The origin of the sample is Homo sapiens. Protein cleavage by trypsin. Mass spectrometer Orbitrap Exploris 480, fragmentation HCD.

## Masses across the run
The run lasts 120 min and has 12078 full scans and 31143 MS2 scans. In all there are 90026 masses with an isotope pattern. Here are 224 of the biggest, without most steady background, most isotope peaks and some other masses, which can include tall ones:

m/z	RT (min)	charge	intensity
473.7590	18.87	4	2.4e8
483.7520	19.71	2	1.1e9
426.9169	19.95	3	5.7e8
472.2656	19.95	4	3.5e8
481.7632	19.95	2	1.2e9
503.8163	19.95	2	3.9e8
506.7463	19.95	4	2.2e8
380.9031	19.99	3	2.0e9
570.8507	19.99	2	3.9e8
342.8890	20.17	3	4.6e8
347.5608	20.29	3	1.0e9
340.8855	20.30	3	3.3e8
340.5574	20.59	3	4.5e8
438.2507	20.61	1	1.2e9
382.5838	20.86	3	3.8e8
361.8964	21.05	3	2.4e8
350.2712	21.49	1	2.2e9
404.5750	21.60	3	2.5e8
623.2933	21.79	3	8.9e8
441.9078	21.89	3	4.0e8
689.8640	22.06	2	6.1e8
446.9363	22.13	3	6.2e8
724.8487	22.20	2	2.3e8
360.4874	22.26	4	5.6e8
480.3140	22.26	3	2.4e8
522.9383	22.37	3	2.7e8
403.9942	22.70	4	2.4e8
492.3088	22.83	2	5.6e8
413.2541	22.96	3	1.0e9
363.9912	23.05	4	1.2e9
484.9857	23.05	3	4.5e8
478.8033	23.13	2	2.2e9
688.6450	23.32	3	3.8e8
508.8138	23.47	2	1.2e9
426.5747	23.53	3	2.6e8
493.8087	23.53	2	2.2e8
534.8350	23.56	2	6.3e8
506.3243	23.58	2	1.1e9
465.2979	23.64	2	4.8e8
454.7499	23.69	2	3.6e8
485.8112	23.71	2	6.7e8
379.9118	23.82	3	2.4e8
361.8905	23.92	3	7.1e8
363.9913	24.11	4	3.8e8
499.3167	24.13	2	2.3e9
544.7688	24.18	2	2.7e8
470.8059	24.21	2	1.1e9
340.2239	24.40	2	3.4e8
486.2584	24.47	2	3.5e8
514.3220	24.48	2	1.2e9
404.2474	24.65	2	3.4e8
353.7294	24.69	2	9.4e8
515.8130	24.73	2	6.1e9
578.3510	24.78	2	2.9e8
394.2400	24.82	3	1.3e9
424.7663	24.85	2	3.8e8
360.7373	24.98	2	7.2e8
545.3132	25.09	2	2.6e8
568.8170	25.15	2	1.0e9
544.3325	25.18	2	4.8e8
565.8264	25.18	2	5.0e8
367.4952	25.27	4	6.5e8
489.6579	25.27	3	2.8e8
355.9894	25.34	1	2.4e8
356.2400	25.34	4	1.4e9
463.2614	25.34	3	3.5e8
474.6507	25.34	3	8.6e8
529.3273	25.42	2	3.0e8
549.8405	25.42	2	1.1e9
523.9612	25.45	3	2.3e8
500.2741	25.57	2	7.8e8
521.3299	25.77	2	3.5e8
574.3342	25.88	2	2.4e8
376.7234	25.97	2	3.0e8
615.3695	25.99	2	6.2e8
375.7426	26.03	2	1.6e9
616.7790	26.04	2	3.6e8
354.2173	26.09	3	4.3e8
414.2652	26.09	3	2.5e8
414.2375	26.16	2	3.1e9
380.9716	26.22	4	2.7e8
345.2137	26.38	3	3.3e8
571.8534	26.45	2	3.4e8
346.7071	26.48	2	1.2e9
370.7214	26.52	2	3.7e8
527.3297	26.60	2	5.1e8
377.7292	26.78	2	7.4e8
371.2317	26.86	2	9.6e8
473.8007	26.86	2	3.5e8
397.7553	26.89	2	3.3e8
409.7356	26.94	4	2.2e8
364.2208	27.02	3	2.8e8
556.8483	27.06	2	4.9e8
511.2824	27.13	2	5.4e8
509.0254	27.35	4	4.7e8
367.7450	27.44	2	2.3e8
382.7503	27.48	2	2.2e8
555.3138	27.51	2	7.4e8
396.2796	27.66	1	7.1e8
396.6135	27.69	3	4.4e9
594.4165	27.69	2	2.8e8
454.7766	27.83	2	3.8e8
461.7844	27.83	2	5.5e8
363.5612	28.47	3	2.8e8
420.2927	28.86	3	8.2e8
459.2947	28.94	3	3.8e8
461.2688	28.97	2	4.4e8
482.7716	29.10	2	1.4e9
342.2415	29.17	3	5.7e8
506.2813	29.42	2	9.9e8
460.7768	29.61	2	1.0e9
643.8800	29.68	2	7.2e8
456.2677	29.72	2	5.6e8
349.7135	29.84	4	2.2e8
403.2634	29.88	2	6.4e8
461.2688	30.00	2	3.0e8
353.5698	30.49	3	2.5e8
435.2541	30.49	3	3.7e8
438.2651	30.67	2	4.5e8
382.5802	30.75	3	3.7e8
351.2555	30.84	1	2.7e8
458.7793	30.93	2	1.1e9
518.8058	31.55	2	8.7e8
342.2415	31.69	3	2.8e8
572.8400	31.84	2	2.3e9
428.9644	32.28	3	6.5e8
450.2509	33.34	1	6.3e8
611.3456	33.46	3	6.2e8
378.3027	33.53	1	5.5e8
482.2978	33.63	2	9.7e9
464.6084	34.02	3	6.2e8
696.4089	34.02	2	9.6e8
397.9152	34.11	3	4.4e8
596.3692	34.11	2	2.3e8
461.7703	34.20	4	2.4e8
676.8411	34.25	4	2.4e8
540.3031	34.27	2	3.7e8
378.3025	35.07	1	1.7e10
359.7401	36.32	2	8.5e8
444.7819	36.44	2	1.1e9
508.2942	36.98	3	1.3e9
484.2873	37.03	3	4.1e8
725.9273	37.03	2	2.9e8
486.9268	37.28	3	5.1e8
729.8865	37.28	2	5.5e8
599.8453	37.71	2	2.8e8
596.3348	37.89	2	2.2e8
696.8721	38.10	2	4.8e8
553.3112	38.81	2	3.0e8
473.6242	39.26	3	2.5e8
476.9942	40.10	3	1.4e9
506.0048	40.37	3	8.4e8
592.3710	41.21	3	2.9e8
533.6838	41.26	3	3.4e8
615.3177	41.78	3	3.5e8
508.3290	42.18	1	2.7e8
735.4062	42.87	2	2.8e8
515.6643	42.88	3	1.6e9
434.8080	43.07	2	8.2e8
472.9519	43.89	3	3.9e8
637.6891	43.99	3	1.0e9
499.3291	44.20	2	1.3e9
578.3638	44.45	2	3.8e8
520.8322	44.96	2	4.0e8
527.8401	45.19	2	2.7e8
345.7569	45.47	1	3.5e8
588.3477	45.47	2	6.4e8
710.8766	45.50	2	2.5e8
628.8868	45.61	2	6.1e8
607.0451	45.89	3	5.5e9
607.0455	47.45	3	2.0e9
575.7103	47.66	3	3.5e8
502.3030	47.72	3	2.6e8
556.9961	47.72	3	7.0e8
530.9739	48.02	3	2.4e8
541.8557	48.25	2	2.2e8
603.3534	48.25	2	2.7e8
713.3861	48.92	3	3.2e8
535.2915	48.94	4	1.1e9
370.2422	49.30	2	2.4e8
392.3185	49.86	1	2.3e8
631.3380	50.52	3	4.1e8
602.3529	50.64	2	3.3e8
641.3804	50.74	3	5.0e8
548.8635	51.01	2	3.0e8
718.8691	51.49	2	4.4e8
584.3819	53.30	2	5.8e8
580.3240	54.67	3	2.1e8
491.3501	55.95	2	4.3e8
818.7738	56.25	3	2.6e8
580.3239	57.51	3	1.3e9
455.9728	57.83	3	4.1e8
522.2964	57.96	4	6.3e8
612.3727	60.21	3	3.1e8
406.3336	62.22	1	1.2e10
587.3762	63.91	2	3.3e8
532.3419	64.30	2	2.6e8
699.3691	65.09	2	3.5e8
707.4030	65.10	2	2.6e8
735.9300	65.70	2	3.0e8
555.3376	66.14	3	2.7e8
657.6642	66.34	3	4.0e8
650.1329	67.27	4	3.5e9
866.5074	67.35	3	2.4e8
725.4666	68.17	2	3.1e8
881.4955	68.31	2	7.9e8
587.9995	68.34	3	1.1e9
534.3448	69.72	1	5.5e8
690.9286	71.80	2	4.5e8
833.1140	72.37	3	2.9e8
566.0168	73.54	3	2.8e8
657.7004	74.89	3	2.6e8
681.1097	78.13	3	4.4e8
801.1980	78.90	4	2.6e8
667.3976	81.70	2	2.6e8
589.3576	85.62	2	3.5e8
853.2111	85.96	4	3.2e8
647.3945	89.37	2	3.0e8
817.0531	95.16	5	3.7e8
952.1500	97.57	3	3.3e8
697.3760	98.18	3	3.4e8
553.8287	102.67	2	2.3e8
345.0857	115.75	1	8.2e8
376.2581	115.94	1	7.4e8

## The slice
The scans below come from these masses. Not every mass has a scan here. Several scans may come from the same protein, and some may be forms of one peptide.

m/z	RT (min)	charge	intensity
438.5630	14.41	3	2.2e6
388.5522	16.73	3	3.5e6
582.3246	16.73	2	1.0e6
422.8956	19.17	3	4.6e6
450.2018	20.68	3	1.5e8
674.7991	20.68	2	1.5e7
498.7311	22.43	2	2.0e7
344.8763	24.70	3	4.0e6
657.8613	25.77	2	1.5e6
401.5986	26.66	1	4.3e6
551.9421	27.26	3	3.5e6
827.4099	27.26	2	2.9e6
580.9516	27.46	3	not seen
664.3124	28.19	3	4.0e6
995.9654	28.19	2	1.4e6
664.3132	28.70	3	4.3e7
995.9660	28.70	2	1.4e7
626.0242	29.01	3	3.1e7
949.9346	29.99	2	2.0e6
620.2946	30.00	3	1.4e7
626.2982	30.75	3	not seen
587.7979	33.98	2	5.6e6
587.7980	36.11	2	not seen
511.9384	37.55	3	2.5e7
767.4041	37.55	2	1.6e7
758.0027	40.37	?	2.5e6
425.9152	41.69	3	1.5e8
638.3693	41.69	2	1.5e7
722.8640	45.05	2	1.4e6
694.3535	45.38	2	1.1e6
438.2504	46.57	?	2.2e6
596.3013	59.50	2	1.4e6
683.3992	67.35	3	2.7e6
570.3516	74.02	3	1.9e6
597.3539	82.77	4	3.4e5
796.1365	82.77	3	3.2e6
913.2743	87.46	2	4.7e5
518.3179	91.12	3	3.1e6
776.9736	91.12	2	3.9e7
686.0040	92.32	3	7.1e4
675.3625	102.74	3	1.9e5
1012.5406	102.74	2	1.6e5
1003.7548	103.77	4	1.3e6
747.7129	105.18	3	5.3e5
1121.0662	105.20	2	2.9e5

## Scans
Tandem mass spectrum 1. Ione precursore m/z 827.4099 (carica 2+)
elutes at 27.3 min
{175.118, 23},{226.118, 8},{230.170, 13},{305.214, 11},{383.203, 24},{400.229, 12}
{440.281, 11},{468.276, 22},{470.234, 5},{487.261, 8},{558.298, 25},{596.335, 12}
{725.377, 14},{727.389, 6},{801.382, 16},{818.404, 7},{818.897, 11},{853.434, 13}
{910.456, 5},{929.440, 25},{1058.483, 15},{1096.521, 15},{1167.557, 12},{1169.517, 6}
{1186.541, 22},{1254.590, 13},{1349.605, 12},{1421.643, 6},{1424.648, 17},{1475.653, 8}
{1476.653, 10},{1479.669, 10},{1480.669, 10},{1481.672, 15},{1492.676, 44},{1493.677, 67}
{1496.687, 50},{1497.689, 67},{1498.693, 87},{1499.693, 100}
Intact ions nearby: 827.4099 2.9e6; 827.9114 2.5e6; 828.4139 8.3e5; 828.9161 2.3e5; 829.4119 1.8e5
Proposed peptide: [TMTpro]-YQEQGGEASPQR
Conf.: 0.99
Fragment matches: 175.118 -> y1+ | 400.229 -> y3+ | 487.261 -> y4+ | 558.298 -> y5+ | 801.382 -> y8+ | 929.440 -> y9+ | 1058.483 -> y10+ | 1186.541 -> y11+ | 468.276 -> b1+ | 596.335 -> b2+ | 725.377 -> b3+ | 853.434 -> b4+ | 910.456 -> b5+ | 1096.521 -> b7+ | 1167.557 -> b8+ | 1254.590 -> b9+ | 383.203 -> y3-NH3+ | 470.234 -> y4-NH3+ | 1169.517 -> y11-NH3+ | 440.281 -> a1+ | 818.404 -> prec-H2O++ | 818.897 -> prec-NH3++ | 305.214 -> tag ion

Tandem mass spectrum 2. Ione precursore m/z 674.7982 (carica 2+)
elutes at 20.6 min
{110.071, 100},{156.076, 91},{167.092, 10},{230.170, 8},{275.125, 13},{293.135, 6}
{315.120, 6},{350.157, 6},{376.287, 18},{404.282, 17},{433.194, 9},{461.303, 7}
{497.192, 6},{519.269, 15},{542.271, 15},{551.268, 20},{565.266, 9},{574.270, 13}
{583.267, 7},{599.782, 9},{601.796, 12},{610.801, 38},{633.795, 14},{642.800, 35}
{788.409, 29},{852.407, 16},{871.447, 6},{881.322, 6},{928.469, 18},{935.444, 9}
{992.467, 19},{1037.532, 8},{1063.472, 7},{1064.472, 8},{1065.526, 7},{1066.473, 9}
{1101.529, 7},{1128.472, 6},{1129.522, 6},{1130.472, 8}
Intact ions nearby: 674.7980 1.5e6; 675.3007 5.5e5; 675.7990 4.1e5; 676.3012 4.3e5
Proposed peptide: [TMTpro]-VGM[Oxidation]EDM[Oxidation]GHH
Conf.: 0.99
Fragment matches: 156.076 -> y1+ | 293.135 -> y2+ | 350.157 -> y3+ | 497.192 -> y4+ | 404.282 -> b1+ | 461.303 -> b2+ | 852.407 -> b5+ | 275.125 -> y2-H2O+ | 433.194 -> y4-CH4SO+ | 881.322 -> y8-CH4SO+ | 788.409 -> b5-CH4SO+ | 935.444 -> b6-CH4SO+ | 992.467 -> b7-CH4SO+ | 1129.522 -> b8-CH4SO+ | 376.287 -> a1+ | 642.800 -> prec-CH4SO++ | 110.071 -> imm. H

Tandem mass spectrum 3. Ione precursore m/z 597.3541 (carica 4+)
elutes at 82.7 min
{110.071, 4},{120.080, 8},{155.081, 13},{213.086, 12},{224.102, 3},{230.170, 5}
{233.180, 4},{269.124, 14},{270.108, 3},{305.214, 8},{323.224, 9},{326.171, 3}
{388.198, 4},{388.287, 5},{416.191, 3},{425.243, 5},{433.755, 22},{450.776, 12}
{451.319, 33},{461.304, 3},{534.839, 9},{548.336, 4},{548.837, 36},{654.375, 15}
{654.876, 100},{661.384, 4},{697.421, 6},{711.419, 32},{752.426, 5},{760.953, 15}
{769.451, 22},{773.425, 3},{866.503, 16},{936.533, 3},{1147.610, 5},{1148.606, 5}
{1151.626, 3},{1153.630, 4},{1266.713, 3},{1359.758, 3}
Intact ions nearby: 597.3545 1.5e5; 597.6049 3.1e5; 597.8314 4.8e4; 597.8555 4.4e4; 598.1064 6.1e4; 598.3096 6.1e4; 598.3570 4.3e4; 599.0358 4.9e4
Proposed peptide: [TMTpro]-M[Dioxidation]K[TMTpro]PVPDLVPGNFK[TMTpro]
Conf.: 0.90
Fragment matches: 451.319 -> y1+ | 769.451 -> y4+ | 866.503 -> y5+ | 433.755 -> y5++ | 450.776 -> b2++ | 548.837 -> b4++ | 654.876 -> b6++ | 711.419 -> b7++ | 760.953 -> b8++ | 752.426 -> y4-NH3+ | 425.243 -> y5-NH3++ | 155.081 -> internal-PG | 213.086 -> internal-PD | 269.124 -> internal-PGN | 326.171 -> internal-PDL | 416.191 -> internal-PGNF | 120.080 -> imm. F | 305.214 -> tag ion

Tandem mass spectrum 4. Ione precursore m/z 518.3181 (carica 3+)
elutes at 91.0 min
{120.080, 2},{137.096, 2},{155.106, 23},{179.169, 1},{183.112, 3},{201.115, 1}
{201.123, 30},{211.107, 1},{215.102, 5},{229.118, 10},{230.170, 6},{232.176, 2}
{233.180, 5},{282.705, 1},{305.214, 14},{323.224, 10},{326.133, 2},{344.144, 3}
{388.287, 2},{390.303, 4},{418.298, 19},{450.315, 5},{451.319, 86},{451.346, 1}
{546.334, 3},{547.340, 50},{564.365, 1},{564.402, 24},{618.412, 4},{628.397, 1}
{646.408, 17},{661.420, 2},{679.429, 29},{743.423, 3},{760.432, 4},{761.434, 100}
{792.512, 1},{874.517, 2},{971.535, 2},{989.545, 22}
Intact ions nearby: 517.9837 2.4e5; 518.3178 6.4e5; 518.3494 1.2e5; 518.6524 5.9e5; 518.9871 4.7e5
Proposed peptide: [TMTpro]-LEVDIDIK[TMTpro]
Conf.: 0.99
Fragment matches: 451.319 -> y1+ | 564.402 -> y2+ | 282.705 -> y2++ | 679.429 -> y3+ | 792.512 -> y4+ | 418.298 -> b1+ | 547.340 -> b2+ | 646.408 -> b3+ | 761.434 -> b4+ | 874.517 -> b5+ | 989.545 -> b6+ | 661.420 -> y3-H2O+ | 628.397 -> b3-H2O+ | 743.423 -> b4-H2O+ | 971.535 -> b6-H2O+ | 390.303 -> a1+ | 618.412 -> a3+ | 201.123 -> internal-EV-CO | 211.107 -> internal-EV-H2O | 215.102 -> internal-VD | 229.118 -> internal-EV | 326.133 -> internal-EVD-H2O | 344.144 -> internal-EVD | 305.214 -> tag ion

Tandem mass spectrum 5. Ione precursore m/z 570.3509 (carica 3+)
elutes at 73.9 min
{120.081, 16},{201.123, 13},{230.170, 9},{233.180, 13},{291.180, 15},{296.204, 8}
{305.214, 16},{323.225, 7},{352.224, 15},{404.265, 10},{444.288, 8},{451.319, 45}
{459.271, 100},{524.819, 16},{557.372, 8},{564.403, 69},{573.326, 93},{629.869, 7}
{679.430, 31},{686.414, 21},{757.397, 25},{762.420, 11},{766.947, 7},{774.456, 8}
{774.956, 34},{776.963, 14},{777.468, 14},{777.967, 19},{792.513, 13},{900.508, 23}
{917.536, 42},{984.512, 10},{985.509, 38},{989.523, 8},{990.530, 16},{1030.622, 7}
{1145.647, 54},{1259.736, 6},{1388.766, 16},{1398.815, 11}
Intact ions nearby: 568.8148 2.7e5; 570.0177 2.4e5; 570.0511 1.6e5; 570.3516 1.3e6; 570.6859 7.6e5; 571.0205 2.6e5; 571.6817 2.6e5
Relative to scan 4, this peptide measures about 156.10 Da heavier. The peaks in common include scan 4's y1+, y2+, y3+ and y4+. Shifted by that mass: scan 4's b4+ to 917.536 (b5+ here), b5+ to 1030.622 (b6+ here), b6+ to 1145.647 (b7+ here).
Proposed peptide: [TMTpro]-RLEVDIDIK[TMTpro]
Conf.: 0.99
Fragment matches: 451.319 -> y1+ | 564.403 -> y2+ | 679.430 -> y3+ | 792.513 -> y4+ | 352.224 -> b3++ | 917.536 -> b5+ | 459.271 -> b5++ | 1030.622 -> b6+ | 1145.647 -> b7+ | 573.326 -> b7++ | 629.869 -> b8++ | 557.372 -> b2-NH3+ | 686.414 -> b3-NH3+ | 900.508 -> b5-NH3+ | 305.214 -> tag ion

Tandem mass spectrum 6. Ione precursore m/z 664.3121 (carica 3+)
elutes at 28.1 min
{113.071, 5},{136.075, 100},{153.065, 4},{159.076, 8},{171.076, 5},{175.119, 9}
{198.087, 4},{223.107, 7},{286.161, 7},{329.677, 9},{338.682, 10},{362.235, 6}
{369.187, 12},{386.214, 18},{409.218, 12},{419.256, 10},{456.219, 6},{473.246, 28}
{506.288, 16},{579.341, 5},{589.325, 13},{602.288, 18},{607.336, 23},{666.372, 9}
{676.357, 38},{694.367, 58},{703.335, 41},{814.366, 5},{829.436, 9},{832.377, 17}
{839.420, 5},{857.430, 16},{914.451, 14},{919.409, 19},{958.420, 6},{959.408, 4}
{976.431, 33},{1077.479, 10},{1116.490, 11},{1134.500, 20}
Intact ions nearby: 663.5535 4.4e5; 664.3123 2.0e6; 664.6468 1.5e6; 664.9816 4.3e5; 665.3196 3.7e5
Proposed peptide: [TMTpro]-GGSTSYGTGSETESPRN
Conf.: 0.99
Fragment matches: 386.214 -> y3+ | 473.246 -> y4+ | 602.288 -> y5+ | 703.335 -> y6+ | 832.377 -> y7+ | 919.409 -> y8+ | 976.431 -> y9+ | 1077.479 -> y10+ | 1134.500 -> y11+ | 362.235 -> b1+ | 419.256 -> b2+ | 506.288 -> b3+ | 607.336 -> b4+ | 694.367 -> b5+ | 857.430 -> b6+ | 914.451 -> b7+ | 369.187 -> y3-NH3+ | 456.219 -> y4-NH3+ | 814.366 -> y7-H2O+ | 958.420 -> y9-H2O+ | 959.408 -> y9-NH3+ | 1116.490 -> y11-H2O+ | 589.325 -> b4-H2O+ | 676.357 -> b5-H2O+ | 839.420 -> b6-H2O+ | 579.341 -> a4+ | 666.372 -> a5+ | 829.436 -> a6+ | 159.076 -> internal-GT | 136.075 -> imm. Y

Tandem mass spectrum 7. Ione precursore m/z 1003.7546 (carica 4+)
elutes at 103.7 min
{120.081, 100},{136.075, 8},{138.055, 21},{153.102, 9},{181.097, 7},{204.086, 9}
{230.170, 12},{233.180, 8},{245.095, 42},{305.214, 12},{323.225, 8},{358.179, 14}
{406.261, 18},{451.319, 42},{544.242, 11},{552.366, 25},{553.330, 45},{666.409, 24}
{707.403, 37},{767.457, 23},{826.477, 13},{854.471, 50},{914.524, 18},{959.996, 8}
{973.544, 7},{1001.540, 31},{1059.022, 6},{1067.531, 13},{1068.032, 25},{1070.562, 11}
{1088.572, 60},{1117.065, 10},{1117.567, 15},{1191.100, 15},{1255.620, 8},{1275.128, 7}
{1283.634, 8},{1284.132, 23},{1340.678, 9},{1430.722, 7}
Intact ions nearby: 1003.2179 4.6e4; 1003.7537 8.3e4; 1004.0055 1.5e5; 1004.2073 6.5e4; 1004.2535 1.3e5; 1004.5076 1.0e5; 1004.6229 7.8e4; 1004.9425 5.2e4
Proposed peptide: [TMTpro]-TFPGFFSPM[Oxidation]LGEFVSETESRGSESGIFTNTK[TMTpro] selected as M+1
Conf.: 0.65
Other contenders: [TMTpro]-TFPGFFSP[Oxidation]MLGEFVSETESRGSESGIFTNTK[TMTpro] selected as M+1 (prob. 0.35)
The site of the modification is ambiguous.
Fragment matches (best match): 451.319 -> y1+ | 552.366 -> y2+ | 666.409 -> y3+ | 767.457 -> y4+ | 914.524 -> y5+ | 1067.531 -> y17++ | 1117.065 -> y18++ | 1283.634 -> y21++ | 406.261 -> b1+ | 553.330 -> b2+ | 707.403 -> b4+ | 854.471 -> b5+ | 1001.540 -> b6+ | 1088.572 -> b7+ | 1284.132 -> b20++ | 1059.022 -> y17-NH3++ | 1070.562 -> b7-H2O+ | 1275.128 -> b20-H2O++ | 826.477 -> a5+ | 973.544 -> a6+ | 245.095 -> internal-PM[Oxidation] | 358.179 -> internal-PM[Oxidation]L | 544.242 -> internal-PM[Oxidation]LGE | 120.081 -> imm. F | 305.214 -> tag ion | 1068.032 -> y17++ iso1 | 1117.567 -> y18++ iso1

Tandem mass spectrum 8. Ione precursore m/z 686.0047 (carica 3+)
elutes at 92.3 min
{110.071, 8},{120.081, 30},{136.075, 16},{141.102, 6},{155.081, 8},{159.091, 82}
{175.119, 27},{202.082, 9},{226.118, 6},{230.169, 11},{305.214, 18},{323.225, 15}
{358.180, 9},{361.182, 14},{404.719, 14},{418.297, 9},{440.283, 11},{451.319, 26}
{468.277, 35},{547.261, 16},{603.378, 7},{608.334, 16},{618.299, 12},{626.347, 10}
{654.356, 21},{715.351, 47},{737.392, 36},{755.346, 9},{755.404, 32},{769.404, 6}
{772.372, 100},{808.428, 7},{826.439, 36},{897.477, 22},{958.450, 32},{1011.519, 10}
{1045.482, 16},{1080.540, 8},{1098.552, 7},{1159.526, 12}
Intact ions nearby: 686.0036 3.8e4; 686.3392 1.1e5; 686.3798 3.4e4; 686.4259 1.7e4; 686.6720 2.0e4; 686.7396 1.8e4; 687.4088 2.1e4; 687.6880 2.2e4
Proposed peptide: [TMTpro]-YWTAANSWGPAWGER
Conf.: 0.99
Fragment matches: 175.119 -> y1+ | 361.182 -> y3+ | 547.261 -> y4+ | 618.299 -> y5+ | 715.351 -> y6+ | 358.180 -> y6++ | 772.372 -> y7+ | 958.450 -> y8+ | 1045.482 -> y9+ | 1159.526 -> y10+ | 468.277 -> b1+ | 654.356 -> b2+ | 755.404 -> b3+ | 826.439 -> b4+ | 897.477 -> b5+ | 1011.519 -> b6+ | 1098.552 -> b7+ | 755.346 -> y7-NH3+ | 737.392 -> b3-H2O+ | 808.428 -> b4-H2O+ | 1080.540 -> b7-H2O+ | 440.283 -> a1+ | 155.081 -> internal-GP | 202.082 -> internal-NS | 226.118 -> internal-GPA | 136.075 -> imm. Y | 159.091 -> imm. W | 305.214 -> tag ion

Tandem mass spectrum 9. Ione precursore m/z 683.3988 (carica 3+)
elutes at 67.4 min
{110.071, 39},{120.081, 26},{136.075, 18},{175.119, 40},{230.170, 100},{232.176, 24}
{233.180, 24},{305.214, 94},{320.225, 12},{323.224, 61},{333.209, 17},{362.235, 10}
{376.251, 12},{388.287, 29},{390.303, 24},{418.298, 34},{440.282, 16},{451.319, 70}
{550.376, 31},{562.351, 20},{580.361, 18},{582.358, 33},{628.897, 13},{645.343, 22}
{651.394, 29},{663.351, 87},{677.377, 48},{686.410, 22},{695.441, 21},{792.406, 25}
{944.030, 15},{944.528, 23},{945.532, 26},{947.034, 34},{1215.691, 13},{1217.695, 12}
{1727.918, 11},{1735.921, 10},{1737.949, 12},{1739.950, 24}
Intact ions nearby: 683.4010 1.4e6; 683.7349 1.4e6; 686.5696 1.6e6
Proposed peptide: [TMTpro]-LGSN[Deamidated]DK[TMTpro]EIMK[TMTpro]
Conf.: 0.99
Fragment matches: 451.319 -> y1+ | 582.358 -> y2+ | 695.441 -> y3+ | 628.897 -> y5++ | 686.410 -> y6++ | 418.298 -> b1+ | 562.351 -> b3+ | 677.377 -> b4+ | 792.406 -> b5+ | 390.303 -> a1+ | 305.214 -> tag ion

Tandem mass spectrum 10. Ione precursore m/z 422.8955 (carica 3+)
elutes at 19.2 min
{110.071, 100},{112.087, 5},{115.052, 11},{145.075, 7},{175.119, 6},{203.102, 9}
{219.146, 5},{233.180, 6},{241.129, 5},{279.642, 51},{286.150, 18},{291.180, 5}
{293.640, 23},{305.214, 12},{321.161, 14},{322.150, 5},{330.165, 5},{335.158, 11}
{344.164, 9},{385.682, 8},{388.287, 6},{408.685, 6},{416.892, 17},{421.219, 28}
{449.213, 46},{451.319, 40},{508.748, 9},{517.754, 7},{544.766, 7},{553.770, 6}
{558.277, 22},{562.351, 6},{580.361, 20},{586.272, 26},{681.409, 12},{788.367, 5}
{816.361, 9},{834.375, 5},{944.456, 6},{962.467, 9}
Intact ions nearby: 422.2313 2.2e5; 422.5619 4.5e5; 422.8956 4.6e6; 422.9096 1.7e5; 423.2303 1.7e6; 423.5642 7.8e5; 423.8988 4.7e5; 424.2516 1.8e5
Proposed peptide: REYHTEK[TMTpro]
Conf.: 0.98
Fragment matches: 451.319 -> y1+ | 580.361 -> y2+ | 681.409 -> y3+ | 286.150 -> b2+ | 449.213 -> b3+ | 586.272 -> b4+ | 293.640 -> b4++ | 344.164 -> b5++ | 816.361 -> b6+ | 408.685 -> b6++ | 562.351 -> y2-H2O+ | 335.158 -> b5-H2O++ | 421.219 -> a3+ | 558.277 -> a4+ | 788.367 -> a6+ | 416.892 -> prec-H2O+++ | 110.071 -> imm. H | 112.087 -> imm. R-NH3 | 305.214 -> tag ion

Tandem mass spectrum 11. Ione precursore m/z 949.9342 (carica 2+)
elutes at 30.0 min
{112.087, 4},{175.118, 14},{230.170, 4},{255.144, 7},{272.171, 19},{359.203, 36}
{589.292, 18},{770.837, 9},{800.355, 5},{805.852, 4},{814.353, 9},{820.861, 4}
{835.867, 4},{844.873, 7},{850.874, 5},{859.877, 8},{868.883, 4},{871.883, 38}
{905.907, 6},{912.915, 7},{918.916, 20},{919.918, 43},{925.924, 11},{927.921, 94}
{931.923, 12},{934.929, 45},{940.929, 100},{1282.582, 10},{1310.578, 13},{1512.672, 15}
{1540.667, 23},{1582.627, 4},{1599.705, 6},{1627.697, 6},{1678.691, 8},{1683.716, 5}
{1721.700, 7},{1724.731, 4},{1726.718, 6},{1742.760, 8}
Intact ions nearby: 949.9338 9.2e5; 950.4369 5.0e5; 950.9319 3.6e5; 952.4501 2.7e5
Proposed peptide: [TMTpro]-GGSTSYGTGSETESPR with a sodium ion in place of a proton (+21.982 Da); the site is not settled
Conf.: 0.40
Fragment matches: 175.118 -> y1+ | 272.171 -> y2+ | 359.203 -> y3+ | 589.292 -> y5+ | 1310.578 -> b11+ | 1540.667 -> b13+ | 1627.697 -> b14+ | 255.144 -> y2-NH3+ | 1282.582 -> a11+ | 1512.672 -> a13+ | 1599.705 -> a14+ | 940.929 -> prec-H2O++ | 112.087 -> imm. R-NH3

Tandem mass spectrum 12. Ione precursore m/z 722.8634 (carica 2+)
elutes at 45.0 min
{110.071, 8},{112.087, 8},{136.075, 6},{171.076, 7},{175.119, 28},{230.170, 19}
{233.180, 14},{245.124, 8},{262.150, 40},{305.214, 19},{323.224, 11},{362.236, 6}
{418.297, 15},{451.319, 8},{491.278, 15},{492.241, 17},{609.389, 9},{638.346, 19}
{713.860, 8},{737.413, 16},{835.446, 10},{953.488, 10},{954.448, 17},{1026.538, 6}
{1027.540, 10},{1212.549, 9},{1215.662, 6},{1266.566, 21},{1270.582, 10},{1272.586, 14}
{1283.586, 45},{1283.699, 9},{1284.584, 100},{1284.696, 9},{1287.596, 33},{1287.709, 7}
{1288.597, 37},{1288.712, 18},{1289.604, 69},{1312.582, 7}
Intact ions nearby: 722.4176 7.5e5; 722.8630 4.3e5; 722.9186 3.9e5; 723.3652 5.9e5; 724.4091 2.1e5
Proposed peptide: [TMTpro]-GEFVSETESR
Conf.: 0.99
Fragment matches: 175.119 -> y1+ | 262.150 -> y2+ | 492.241 -> y4+ | 954.448 -> y8+ | 362.236 -> b1+ | 491.278 -> b2+ | 638.346 -> b3+ | 737.413 -> b4+ | 953.488 -> b6+ | 245.124 -> y2-NH3+ | 713.860 -> prec-H2O++ | 112.087 -> imm. R-NH3 | 305.214 -> tag ion

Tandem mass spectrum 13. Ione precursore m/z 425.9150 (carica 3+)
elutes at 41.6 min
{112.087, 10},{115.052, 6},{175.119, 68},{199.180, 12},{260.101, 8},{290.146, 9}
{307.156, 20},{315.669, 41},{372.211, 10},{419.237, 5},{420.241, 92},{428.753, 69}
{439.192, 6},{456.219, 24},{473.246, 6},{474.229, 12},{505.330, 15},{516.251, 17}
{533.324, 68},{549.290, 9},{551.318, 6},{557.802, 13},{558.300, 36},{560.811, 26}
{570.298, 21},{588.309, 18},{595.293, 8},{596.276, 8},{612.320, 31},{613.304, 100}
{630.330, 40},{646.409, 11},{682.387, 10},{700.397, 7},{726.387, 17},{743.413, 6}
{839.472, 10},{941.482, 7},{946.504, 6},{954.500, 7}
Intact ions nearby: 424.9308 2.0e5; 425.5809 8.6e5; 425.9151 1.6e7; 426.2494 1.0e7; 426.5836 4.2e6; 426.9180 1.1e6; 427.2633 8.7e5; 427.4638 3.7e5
Proposed peptide: [TMTpro]-DLLPSRDR
Conf.: 0.99
Fragment matches: 175.119 -> y1+ | 290.146 -> y2+ | 630.330 -> y5+ | 315.669 -> y5++ | 743.413 -> y6+ | 372.211 -> y6++ | 428.753 -> y7++ | 420.241 -> b1+ | 533.324 -> b2+ | 646.409 -> b3+ | 551.318 -> b7++ | 516.251 -> y4-NH3+ | 612.320 -> y5-H2O+ | 613.304 -> y5-NH3+ | 307.156 -> y5-NH3++ | 726.387 -> y6-NH3+ | 839.472 -> y7-NH3+ | 505.330 -> a2+ | 456.219 -> internal-PSRD | 112.087 -> imm. R-NH3

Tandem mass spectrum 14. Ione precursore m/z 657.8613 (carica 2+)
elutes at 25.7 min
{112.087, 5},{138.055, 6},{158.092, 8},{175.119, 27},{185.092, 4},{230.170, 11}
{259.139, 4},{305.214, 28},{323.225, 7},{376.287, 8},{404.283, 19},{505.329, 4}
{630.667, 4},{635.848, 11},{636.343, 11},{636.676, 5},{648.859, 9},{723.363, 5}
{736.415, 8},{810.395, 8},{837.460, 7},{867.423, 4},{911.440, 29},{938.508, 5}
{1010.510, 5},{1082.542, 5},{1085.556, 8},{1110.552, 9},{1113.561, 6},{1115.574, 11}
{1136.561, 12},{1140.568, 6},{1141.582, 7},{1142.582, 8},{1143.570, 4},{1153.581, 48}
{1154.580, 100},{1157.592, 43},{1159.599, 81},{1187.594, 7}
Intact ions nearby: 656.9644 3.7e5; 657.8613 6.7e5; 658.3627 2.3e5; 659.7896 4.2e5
Proposed peptide: [TMTpro]-VTSGSTTTTR
Conf.: 0.99
Fragment matches: 175.119 -> y1+ | 723.363 -> y7+ | 810.395 -> y8+ | 911.440 -> y9+ | 404.283 -> b1+ | 505.329 -> b2+ | 736.415 -> b5+ | 837.460 -> b6+ | 938.508 -> b7+ | 158.092 -> y1-NH3+ | 259.139 -> y2-NH3+ | 376.287 -> a1+ | 648.859 -> prec-H2O++ | 112.087 -> imm. R-NH3 | 305.214 -> tag ion

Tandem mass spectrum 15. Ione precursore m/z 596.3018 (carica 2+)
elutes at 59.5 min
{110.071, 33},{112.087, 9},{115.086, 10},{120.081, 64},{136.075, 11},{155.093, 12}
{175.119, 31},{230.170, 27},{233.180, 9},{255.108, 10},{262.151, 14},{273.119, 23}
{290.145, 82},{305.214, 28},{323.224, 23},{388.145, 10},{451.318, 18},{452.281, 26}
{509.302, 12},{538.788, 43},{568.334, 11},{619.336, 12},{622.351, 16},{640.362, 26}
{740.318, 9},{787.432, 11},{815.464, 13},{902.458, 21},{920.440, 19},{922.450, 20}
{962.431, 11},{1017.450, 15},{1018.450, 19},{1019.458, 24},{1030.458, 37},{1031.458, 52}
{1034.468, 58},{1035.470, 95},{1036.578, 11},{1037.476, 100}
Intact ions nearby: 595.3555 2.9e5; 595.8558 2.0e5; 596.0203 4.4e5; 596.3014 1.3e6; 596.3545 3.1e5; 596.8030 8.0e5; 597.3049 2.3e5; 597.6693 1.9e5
Proposed peptide: [TMTpro]-FSTFDRD
Conf.: 0.95
Fragment matches: 290.145 -> y2+ | 740.318 -> y6+ | 452.281 -> b1+ | 640.362 -> b3+ | 787.432 -> b4+ | 902.458 -> b5+ | 273.119 -> y2-NH3+ | 388.145 -> y3-NH3+ | 622.351 -> b3-H2O+ | 112.087 -> imm. R-NH3 | 120.081 -> imm. F | 305.214 -> tag ion

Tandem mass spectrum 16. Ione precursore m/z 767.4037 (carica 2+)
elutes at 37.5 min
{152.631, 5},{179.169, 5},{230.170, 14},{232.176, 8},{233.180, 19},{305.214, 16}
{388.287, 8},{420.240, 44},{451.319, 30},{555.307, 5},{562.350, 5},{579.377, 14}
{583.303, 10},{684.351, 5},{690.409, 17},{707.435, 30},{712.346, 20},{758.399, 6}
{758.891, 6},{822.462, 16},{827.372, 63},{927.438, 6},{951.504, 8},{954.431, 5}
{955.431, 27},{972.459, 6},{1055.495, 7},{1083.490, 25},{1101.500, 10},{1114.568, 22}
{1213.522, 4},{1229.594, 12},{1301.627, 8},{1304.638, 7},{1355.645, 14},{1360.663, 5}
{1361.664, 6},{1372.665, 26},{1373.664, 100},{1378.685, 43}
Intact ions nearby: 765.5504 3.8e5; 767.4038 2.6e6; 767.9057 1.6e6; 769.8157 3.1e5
Proposed peptide: [TMTpro]-DYEDQQK[TMTpro]
Conf.: 0.99
Fragment matches: 451.319 -> y1+ | 579.377 -> y2+ | 707.435 -> y3+ | 822.462 -> y4+ | 951.504 -> y5+ | 1114.568 -> y6+ | 420.240 -> b1+ | 583.303 -> b2+ | 712.346 -> b3+ | 827.372 -> b4+ | 955.431 -> b5+ | 1083.490 -> b6+ | 562.350 -> y2-NH3+ | 690.409 -> y3-NH3+ | 555.307 -> a2+ | 684.351 -> a3+ | 927.438 -> a5+ | 1055.495 -> a6+ | 758.399 -> prec-H2O++ | 758.891 -> prec-NH3++ | 305.214 -> tag ion

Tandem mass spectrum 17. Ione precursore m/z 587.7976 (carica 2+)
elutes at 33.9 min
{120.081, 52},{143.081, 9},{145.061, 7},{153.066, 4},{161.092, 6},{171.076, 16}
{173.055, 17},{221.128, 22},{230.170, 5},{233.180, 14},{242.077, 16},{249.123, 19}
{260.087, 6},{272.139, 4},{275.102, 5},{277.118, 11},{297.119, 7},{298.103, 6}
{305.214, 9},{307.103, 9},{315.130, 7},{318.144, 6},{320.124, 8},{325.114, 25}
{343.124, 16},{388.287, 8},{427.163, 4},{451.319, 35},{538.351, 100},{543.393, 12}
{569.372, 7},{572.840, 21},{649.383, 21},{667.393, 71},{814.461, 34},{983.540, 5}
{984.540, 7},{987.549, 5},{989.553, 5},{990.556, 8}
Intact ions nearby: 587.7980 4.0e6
Proposed peptide: GDSTFESK[TMTpro]
Conf.: 0.99
Fragment matches: 451.319 -> y1+ | 538.351 -> y2+ | 667.393 -> y3+ | 814.461 -> y4+ | 173.055 -> b2+ | 260.087 -> b3+ | 649.383 -> y3-H2O+ | 242.077 -> b3-H2O+ | 343.124 -> b4-H2O+ | 145.061 -> a2+ | 221.128 -> internal-TF-CO | 249.123 -> internal-TF | 277.118 -> internal-FE | 120.081 -> imm. F | 305.214 -> tag ion

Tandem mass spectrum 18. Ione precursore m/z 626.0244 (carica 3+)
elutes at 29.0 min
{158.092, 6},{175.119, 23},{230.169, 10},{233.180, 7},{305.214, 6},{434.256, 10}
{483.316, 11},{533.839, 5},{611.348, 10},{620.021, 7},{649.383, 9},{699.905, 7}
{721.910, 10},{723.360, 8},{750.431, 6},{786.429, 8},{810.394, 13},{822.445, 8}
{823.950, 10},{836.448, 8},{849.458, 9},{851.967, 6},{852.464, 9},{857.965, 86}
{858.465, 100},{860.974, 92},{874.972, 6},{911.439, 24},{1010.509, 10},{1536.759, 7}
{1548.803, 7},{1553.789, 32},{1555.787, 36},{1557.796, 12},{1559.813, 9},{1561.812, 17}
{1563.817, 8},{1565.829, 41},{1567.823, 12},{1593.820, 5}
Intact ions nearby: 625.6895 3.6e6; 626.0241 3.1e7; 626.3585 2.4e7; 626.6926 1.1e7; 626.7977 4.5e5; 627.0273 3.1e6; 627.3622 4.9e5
Compared with scan 14, this peptide measures about 561.34 Da heavier. Shared peaks include that scan's y1+, y7+, y8+ and y9+.
Proposed peptide: [TMTpro]-EK[TMTpro]VTSGSTTTTR
Conf.: 0.99
Fragment matches: 175.119 -> y1+ | 723.360 -> y7+ | 810.394 -> y8+ | 911.439 -> y9+ | 1010.509 -> y10+ | 721.910 -> y11++ | 434.256 -> b1+ | 483.316 -> b3++ | 533.839 -> b4++ | 649.383 -> b7++ | 699.905 -> b8++ | 750.431 -> b9++ | 158.092 -> y1-NH3+ | 620.021 -> prec-H2O+++ | 305.214 -> tag ion

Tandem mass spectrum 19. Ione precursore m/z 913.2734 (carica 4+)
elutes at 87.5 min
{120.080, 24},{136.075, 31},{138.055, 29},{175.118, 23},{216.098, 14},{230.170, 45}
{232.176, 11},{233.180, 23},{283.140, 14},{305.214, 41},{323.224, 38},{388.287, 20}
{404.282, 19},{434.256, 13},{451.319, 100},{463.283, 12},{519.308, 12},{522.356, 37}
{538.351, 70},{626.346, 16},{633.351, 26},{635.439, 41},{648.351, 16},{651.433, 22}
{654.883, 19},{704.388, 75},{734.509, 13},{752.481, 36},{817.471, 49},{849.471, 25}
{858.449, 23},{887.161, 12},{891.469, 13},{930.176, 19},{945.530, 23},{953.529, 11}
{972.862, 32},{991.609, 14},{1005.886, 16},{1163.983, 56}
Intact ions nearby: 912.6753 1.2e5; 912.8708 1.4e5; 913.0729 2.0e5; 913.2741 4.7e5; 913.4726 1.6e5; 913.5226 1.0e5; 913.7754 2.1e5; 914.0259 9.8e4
Proposed peptide: [TMTpro]-EVDLK[TMTpro]DYE[Methyl]DQQK[TMTpro]QLEQVIAK[TMTpro]
Conf.: 0.30
Other contenders: [TMTpro]-EVDLK[TMTpro]DYED[Methyl]QQK[TMTpro]QLEQVIAK[TMTpro] (prob. 0.25); [TMTpro]-EVDLK[TMTpro]DYEDQQK[TMTpro]QLE[Methyl]QVIAK[TMTpro] (prob. 0.10)
The site of the modification is ambiguous.
Fragment matches (best match): 451.319 -> y1+ | 522.356 -> y2+ | 635.439 -> y3+ | 734.509 -> y4+ | 991.609 -> y6+ | 434.256 -> b1+ | 648.351 -> b3+ | 654.883 -> b6++ | 849.471 -> b13+++ | 887.161 -> b14+++ | 930.176 -> b15+++ | 972.862 -> b16+++ | 1005.886 -> b17+++ | 136.075 -> imm. Y | 305.214 -> tag ion

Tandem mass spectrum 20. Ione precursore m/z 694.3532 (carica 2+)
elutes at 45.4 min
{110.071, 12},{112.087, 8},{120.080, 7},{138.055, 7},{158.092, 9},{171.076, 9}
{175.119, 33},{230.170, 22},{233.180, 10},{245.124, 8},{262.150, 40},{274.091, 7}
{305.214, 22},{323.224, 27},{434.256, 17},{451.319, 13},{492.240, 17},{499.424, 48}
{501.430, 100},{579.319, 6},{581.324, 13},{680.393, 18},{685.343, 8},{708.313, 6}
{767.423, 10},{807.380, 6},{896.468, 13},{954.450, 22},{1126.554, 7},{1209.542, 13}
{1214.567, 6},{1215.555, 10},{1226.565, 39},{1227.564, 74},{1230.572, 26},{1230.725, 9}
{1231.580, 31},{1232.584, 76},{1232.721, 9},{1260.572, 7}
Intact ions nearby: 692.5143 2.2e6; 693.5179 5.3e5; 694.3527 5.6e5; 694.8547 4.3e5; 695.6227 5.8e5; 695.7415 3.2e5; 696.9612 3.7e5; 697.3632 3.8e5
Compared with scan 12, the neutral mass is about 57.02 Da lighter. Shared peaks include that scan's y1+, y2+, y4+ and y8+. Shifted by that mass: that scan's b2+ to 434.256 (b1+ here), b3+ to 581.324 (b2+ here), b4+ to 680.393 (b3+ here), b6+ to 896.468 (b5+ here).
Proposed peptide: [TMTpro]-EFVSETESR
Conf.: 0.99
Fragment matches: 175.119 -> y1+ | 262.150 -> y2+ | 492.240 -> y4+ | 708.313 -> y6+ | 807.380 -> y7+ | 954.450 -> y8+ | 434.256 -> b1+ | 581.324 -> b2+ | 680.393 -> b3+ | 767.423 -> b4+ | 896.468 -> b5+ | 1126.554 -> b7+ | 158.092 -> y1-NH3+ | 245.124 -> y2-NH3+ | 685.343 -> prec-H2O++ | 112.087 -> imm. R-NH3 | 120.080 -> imm. F | 305.214 -> tag ion

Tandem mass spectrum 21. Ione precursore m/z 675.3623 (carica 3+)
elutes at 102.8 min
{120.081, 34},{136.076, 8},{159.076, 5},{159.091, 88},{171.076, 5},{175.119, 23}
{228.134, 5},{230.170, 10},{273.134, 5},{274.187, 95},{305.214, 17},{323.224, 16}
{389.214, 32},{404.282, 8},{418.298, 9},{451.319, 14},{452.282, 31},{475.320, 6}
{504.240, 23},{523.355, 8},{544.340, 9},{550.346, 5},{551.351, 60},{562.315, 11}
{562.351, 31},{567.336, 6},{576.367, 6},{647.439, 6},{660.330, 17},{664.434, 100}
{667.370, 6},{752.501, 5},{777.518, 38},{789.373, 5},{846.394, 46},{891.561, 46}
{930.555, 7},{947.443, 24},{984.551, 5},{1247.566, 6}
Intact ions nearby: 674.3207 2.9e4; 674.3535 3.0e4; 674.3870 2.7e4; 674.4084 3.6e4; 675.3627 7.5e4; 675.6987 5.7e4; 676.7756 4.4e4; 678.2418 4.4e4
Proposed peptide: [TMTpro]-FVLINWTGEGVN[Deamidated]DVR
Conf.: 0.99
Fragment matches: 175.119 -> y1+ | 274.187 -> y2+ | 389.214 -> y3+ | 504.240 -> y4+ | 660.330 -> y6+ | 789.373 -> y7+ | 846.394 -> y8+ | 947.443 -> y9+ | 1247.566 -> y11+ | 452.282 -> b1+ | 551.351 -> b2+ | 664.434 -> b3+ | 777.518 -> b4+ | 891.561 -> b5+ | 523.355 -> a2+ | 159.076 -> internal-TG | 228.134 -> internal-IN | 120.081 -> imm. F | 159.091 -> imm. W | 305.214 -> tag ion

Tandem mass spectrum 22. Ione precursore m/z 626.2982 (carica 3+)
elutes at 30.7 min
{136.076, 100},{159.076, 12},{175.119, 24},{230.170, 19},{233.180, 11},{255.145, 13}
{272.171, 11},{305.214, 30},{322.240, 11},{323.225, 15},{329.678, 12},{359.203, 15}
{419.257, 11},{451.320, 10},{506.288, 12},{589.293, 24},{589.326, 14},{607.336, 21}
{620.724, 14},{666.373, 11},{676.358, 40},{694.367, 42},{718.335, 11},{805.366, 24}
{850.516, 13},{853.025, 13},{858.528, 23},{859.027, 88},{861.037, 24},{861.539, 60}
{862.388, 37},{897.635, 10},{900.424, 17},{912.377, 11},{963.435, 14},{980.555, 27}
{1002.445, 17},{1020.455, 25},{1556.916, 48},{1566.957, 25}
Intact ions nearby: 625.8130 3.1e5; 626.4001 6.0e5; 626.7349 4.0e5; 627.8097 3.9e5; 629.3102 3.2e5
Compared with scan 6, the neutral mass is about 114.04 Da lighter. The peaks in common include that scan's b2+, b3+, b4+ and b5+. Moved by the same mass: scan 6's y3+ to 272.171 (y2+ here), y4+ to 359.203 (y3+ here), y6+ to 589.293 (y5+ here), y7+ to 718.335 (y6+ here), y8+ to 805.366 (y7+ here).
Proposed peptide: [TMTpro]-GGSTSYGTGSETESPR
Conf.: 0.99
Fragment matches: 175.119 -> y1+ | 272.171 -> y2+ | 359.203 -> y3+ | 589.293 -> y5+ | 718.335 -> y6+ | 805.366 -> y7+ | 862.388 -> y8+ | 963.435 -> y9+ | 1020.455 -> y10+ | 419.257 -> b2+ | 506.288 -> b3+ | 607.336 -> b4+ | 694.367 -> b5+ | 255.145 -> y2-NH3+ | 1002.445 -> y10-H2O+ | 589.326 -> b4-H2O+ | 676.358 -> b5-H2O+ | 666.373 -> a5+ | 159.076 -> internal-GT | 136.076 -> imm. Y | 305.214 -> tag ion

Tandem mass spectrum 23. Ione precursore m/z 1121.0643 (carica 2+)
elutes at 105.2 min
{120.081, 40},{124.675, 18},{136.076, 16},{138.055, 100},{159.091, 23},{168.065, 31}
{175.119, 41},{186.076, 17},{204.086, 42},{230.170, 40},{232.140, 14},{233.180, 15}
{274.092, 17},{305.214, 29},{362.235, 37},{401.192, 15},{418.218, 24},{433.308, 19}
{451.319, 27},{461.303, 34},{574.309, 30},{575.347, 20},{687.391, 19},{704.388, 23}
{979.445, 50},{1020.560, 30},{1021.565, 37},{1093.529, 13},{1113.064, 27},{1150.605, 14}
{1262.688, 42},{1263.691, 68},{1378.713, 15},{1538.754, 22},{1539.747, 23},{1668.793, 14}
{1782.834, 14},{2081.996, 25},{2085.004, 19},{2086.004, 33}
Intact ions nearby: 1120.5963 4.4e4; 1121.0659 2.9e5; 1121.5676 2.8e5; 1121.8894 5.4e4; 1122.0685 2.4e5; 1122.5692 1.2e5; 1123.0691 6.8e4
Proposed peptide: [TMTpro]-GVNEC[Carbamidomethyl]DIESFVLGVWGR
Conf.: 0.99
Fragment matches: 175.119 -> y1+ | 232.140 -> y2+ | 418.218 -> y3+ | 574.309 -> y5+ | 687.391 -> y6+ | 1020.560 -> y9+ | 1262.688 -> y11+ | 362.235 -> b1+ | 461.303 -> b2+ | 575.347 -> b3+ | 704.388 -> b4+ | 979.445 -> b6+ | 401.192 -> y3-NH3+ | 433.308 -> a2+ | 120.081 -> imm. F | 159.091 -> imm. W | 305.214 -> tag ion | 1021.565 -> y9+ iso1

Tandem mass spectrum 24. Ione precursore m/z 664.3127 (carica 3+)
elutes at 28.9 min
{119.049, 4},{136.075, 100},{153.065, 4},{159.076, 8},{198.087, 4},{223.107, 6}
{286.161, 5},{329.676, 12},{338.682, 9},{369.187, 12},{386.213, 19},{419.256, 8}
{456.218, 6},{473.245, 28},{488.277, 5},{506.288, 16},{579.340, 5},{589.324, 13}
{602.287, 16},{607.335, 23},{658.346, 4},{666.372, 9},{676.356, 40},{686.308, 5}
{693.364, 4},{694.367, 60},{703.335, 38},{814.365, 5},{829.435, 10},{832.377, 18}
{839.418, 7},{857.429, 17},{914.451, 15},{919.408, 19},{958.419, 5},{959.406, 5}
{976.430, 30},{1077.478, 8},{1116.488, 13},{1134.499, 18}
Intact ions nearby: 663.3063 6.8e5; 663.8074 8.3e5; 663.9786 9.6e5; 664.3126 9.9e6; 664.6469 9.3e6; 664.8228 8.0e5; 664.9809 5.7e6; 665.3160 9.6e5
Same precursor as scan 6. Shared peaks include that scan's y4+, y5+, y6+, y7+, y8+, y9+, y10+ and y11+.
Proposed peptide: [TMTpro]-GGSTSYGTGSETESPRN
Conf.: 0.99
Fragment matches: 386.213 -> y3+ | 473.245 -> y4+ | 602.287 -> y5+ | 703.335 -> y6+ | 832.377 -> y7+ | 919.408 -> y8+ | 976.430 -> y9+ | 1077.478 -> y10+ | 1134.499 -> y11+ | 419.256 -> b2+ | 506.288 -> b3+ | 607.335 -> b4+ | 694.367 -> b5+ | 857.429 -> b6+ | 914.451 -> b7+ | 369.187 -> y3-NH3+ | 456.218 -> y4-NH3+ | 686.308 -> y6-NH3+ | 814.365 -> y7-H2O+ | 958.419 -> y9-H2O+ | 959.406 -> y9-NH3+ | 1116.488 -> y11-H2O+ | 488.277 -> b3-H2O+ | 589.324 -> b4-H2O+ | 676.356 -> b5-H2O+ | 839.418 -> b6-H2O+ | 579.340 -> a4+ | 666.372 -> a5+ | 829.435 -> a6+ | 159.076 -> internal-GT | 136.075 -> imm. Y

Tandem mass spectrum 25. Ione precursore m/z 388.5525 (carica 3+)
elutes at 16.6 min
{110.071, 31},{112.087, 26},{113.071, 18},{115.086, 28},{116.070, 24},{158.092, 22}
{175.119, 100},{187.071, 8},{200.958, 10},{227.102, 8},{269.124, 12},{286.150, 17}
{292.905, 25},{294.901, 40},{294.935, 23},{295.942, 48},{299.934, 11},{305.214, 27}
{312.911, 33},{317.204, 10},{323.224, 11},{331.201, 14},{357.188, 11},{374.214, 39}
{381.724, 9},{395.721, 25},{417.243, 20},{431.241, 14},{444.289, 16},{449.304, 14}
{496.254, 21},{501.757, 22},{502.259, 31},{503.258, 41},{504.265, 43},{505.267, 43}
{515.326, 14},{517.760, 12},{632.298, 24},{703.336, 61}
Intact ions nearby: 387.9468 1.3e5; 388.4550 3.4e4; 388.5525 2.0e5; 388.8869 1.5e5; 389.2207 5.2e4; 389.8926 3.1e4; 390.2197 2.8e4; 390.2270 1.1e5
Proposed peptide: [TMTpro]-RAEEAQR
Conf.: 0.99
Fragment matches: 175.119 -> y1+ | 374.214 -> y3+ | 503.258 -> y4+ | 632.298 -> y5+ | 703.336 -> y6+ | 331.201 -> b3++ | 395.721 -> b4++ | 431.241 -> b5++ | 158.092 -> y1-NH3+ | 286.150 -> y2-NH3+ | 357.188 -> y3-NH3+ | 515.326 -> b2-NH3+ | 112.087 -> imm. R-NH3 | 305.214 -> tag ion

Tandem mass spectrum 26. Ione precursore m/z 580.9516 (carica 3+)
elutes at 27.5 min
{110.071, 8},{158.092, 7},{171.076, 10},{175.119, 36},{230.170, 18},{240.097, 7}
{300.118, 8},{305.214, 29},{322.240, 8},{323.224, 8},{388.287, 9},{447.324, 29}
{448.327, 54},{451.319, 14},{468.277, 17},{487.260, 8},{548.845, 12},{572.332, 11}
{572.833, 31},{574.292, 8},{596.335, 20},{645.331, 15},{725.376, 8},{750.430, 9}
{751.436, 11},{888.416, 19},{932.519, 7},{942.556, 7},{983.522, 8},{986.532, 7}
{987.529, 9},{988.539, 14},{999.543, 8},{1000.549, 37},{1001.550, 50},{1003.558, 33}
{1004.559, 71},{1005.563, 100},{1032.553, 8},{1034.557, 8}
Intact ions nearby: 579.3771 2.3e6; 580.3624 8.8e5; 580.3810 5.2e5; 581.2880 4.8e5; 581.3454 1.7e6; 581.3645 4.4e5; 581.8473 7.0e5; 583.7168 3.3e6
Proposed peptide: [TMTpro]-YQEQGGEASPQSR
Conf.: 0.99
Fragment matches: 175.119 -> y1+ | 487.260 -> y4+ | 574.292 -> y5+ | 645.331 -> y6+ | 888.416 -> y9+ | 468.277 -> b1+ | 596.335 -> b2+ | 725.376 -> b3+ | 158.092 -> y1-NH3+ | 305.214 -> tag ion

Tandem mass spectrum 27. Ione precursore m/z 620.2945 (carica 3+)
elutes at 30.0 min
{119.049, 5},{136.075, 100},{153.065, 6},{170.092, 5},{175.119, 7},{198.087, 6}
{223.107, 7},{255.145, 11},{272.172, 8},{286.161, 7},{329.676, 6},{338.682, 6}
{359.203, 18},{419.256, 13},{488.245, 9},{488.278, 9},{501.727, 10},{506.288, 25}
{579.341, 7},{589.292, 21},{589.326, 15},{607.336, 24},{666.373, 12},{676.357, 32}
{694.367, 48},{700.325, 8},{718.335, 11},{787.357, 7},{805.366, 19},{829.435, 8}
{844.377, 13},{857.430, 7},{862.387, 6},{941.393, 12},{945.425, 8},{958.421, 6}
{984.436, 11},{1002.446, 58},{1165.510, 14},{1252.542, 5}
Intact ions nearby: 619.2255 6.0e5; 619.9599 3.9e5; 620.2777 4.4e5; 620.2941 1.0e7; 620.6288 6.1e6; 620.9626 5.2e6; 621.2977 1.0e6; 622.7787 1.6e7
Proposed peptide: no confident match

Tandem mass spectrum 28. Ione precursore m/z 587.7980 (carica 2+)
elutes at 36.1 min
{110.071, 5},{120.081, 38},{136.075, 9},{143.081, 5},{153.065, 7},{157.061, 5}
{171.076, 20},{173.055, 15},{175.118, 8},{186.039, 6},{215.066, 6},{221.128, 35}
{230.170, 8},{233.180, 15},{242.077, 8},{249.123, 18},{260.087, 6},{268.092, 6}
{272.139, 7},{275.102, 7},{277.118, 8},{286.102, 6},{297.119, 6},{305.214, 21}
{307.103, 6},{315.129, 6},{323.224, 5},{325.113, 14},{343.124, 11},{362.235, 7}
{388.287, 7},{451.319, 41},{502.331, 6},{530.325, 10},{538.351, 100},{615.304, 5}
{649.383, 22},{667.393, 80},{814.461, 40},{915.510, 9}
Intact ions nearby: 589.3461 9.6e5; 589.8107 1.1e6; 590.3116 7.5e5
The same precursor as scan 17, but 2 min later. Recurring here: scan 17's b2+, b3+, y1+, y2+, y3+ and y4+.
Proposed peptide: GDSTFESK[TMTpro]
Conf.: 0.99
Fragment matches: 451.319 -> y1+ | 538.351 -> y2+ | 667.393 -> y3+ | 814.461 -> y4+ | 915.510 -> y5+ | 173.055 -> b2+ | 260.087 -> b3+ | 649.383 -> y3-H2O+ | 242.077 -> b3-H2O+ | 343.124 -> b4-H2O+ | 221.128 -> internal-TF-CO | 249.123 -> internal-TF | 277.118 -> internal-FE | 120.081 -> imm. F | 305.214 -> tag ion

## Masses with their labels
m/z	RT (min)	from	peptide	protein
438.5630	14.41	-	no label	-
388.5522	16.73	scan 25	[TMTpro]-RAEEAQR	DBNL
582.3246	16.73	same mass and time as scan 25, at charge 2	[TMTpro]-RAEEAQR	DBNL
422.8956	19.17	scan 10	REYHTEK[TMTpro]	FGA
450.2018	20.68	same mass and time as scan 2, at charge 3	[TMTpro]-VGM[Oxidation]EDM[Oxidation]GHH	TINAGL1
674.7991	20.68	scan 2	[TMTpro]-VGM[Oxidation]EDM[Oxidation]GHH	TINAGL1
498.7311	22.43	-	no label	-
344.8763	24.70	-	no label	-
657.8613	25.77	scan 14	[TMTpro]-VTSGSTTTTR	FGA
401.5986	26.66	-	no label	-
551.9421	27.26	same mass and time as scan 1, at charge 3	[TMTpro]-YQEQGGEASPQR	DBNL
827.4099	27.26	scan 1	[TMTpro]-YQEQGGEASPQR	DBNL
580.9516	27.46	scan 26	[TMTpro]-YQEQGGEASPQSR	a variant or close relative of DBNL
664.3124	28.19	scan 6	[TMTpro]-GGSTSYGTGSETESPRN	FGA
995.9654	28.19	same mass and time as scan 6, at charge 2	[TMTpro]-GGSTSYGTGSETESPRN	FGA
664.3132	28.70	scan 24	[TMTpro]-GGSTSYGTGSETESPRN	FGA
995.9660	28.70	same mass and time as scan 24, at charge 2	[TMTpro]-GGSTSYGTGSETESPRN	FGA
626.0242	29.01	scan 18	[TMTpro]-EK[TMTpro]VTSGSTTTTR	FGA
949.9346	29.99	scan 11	[TMTpro]-GGSTSYGTGSETESPR, carrying a sodium ion in place of a proton (+21.982 Da) at an undetermined site (only a guess)	FGA, if the peptide is right
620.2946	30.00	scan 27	no label	-
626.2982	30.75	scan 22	[TMTpro]-GGSTSYGTGSETESPR	FGA
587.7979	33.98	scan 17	GDSTFESK[TMTpro]	FGA
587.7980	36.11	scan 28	GDSTFESK[TMTpro]	FGA
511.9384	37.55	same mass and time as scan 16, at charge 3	[TMTpro]-DYEDQQK[TMTpro]	FGA
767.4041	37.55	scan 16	[TMTpro]-DYEDQQK[TMTpro]	FGA
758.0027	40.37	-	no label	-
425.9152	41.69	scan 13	[TMTpro]-DLLPSRDR	FGA
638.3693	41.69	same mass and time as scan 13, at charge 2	[TMTpro]-DLLPSRDR	FGA
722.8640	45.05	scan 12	[TMTpro]-GEFVSETESR	FGA
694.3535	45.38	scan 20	[TMTpro]-EFVSETESR	FGA
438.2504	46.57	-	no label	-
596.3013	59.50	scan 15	[TMTpro]-FSTFDRD	FGA (or a close relative)
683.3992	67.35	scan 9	[TMTpro]-LGSN[Deamidated]DK[TMTpro]EIMK[TMTpro]	TINAGL1
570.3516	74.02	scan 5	[TMTpro]-RLEVDIDIK[TMTpro]	FGA
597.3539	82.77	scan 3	[TMTpro]-M[Dioxidation]K[TMTpro]PVPDLVPGNFK[TMTpro]	FGA
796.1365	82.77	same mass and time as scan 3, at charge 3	[TMTpro]-M[Dioxidation]K[TMTpro]PVPDLVPGNFK[TMTpro]	FGA
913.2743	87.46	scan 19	[TMTpro]-EVDLK[TMTpro]DYE[Methyl]DQQK[TMTpro]QLEQVIAK[TMTpro] (only a guess)	FGA, if the peptide is right
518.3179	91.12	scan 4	[TMTpro]-LEVDIDIK[TMTpro]	FGA
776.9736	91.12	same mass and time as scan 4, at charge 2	[TMTpro]-LEVDIDIK[TMTpro]	FGA
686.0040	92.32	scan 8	[TMTpro]-YWTAANSWGPAWGER	TINAGL1
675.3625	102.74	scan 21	[TMTpro]-FVLINWTGEGVN[Deamidated]DVR	DBNL
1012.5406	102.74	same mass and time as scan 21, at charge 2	[TMTpro]-FVLINWTGEGVN[Deamidated]DVR	DBNL
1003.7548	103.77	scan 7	[TMTpro]-TFPGFFSPM[Oxidation]LGEFVSETESRGSESGIFTNTK[TMTpro] selected as M+1 (site uncertain)	FGA
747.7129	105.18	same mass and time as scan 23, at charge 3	[TMTpro]-GVNEC[Carbamidomethyl]DIESFVLGVWGR	TINAGL1
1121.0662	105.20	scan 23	[TMTpro]-GVNEC[Carbamidomethyl]DIESFVLGVWGR	TINAGL1

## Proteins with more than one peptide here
- Scans 1, 21, 25 and 26: 4 peptides of Drebrin-like protein (DBNL, Q9UJU6) or of its close relatives.
- Scans 2, 8, 9 and 23: 4 peptides of Tubulointerstitial nephritis antigen-like (TINAGL1, Q9GZM7). These scans cover residues 346-355, 420-434 and 442-467 of its 467 residues.
- Scans 3, 4, 5, 6, 7, 10, 12, 13, 14, 15, 16, 17, 18, 20, 22, 24 and 28: 15 peptides of Fibrinogen alpha chain (FGA, P02671). These scans cover residues 168-176, 196-202, 211-218, 226-238, 272-288, 426-432, 447-458, 528-558, 592-599 and 785-791 of its 866 residues. 1 of the peptides could also come from a close relative. Scans 11 and 19 may belong here too.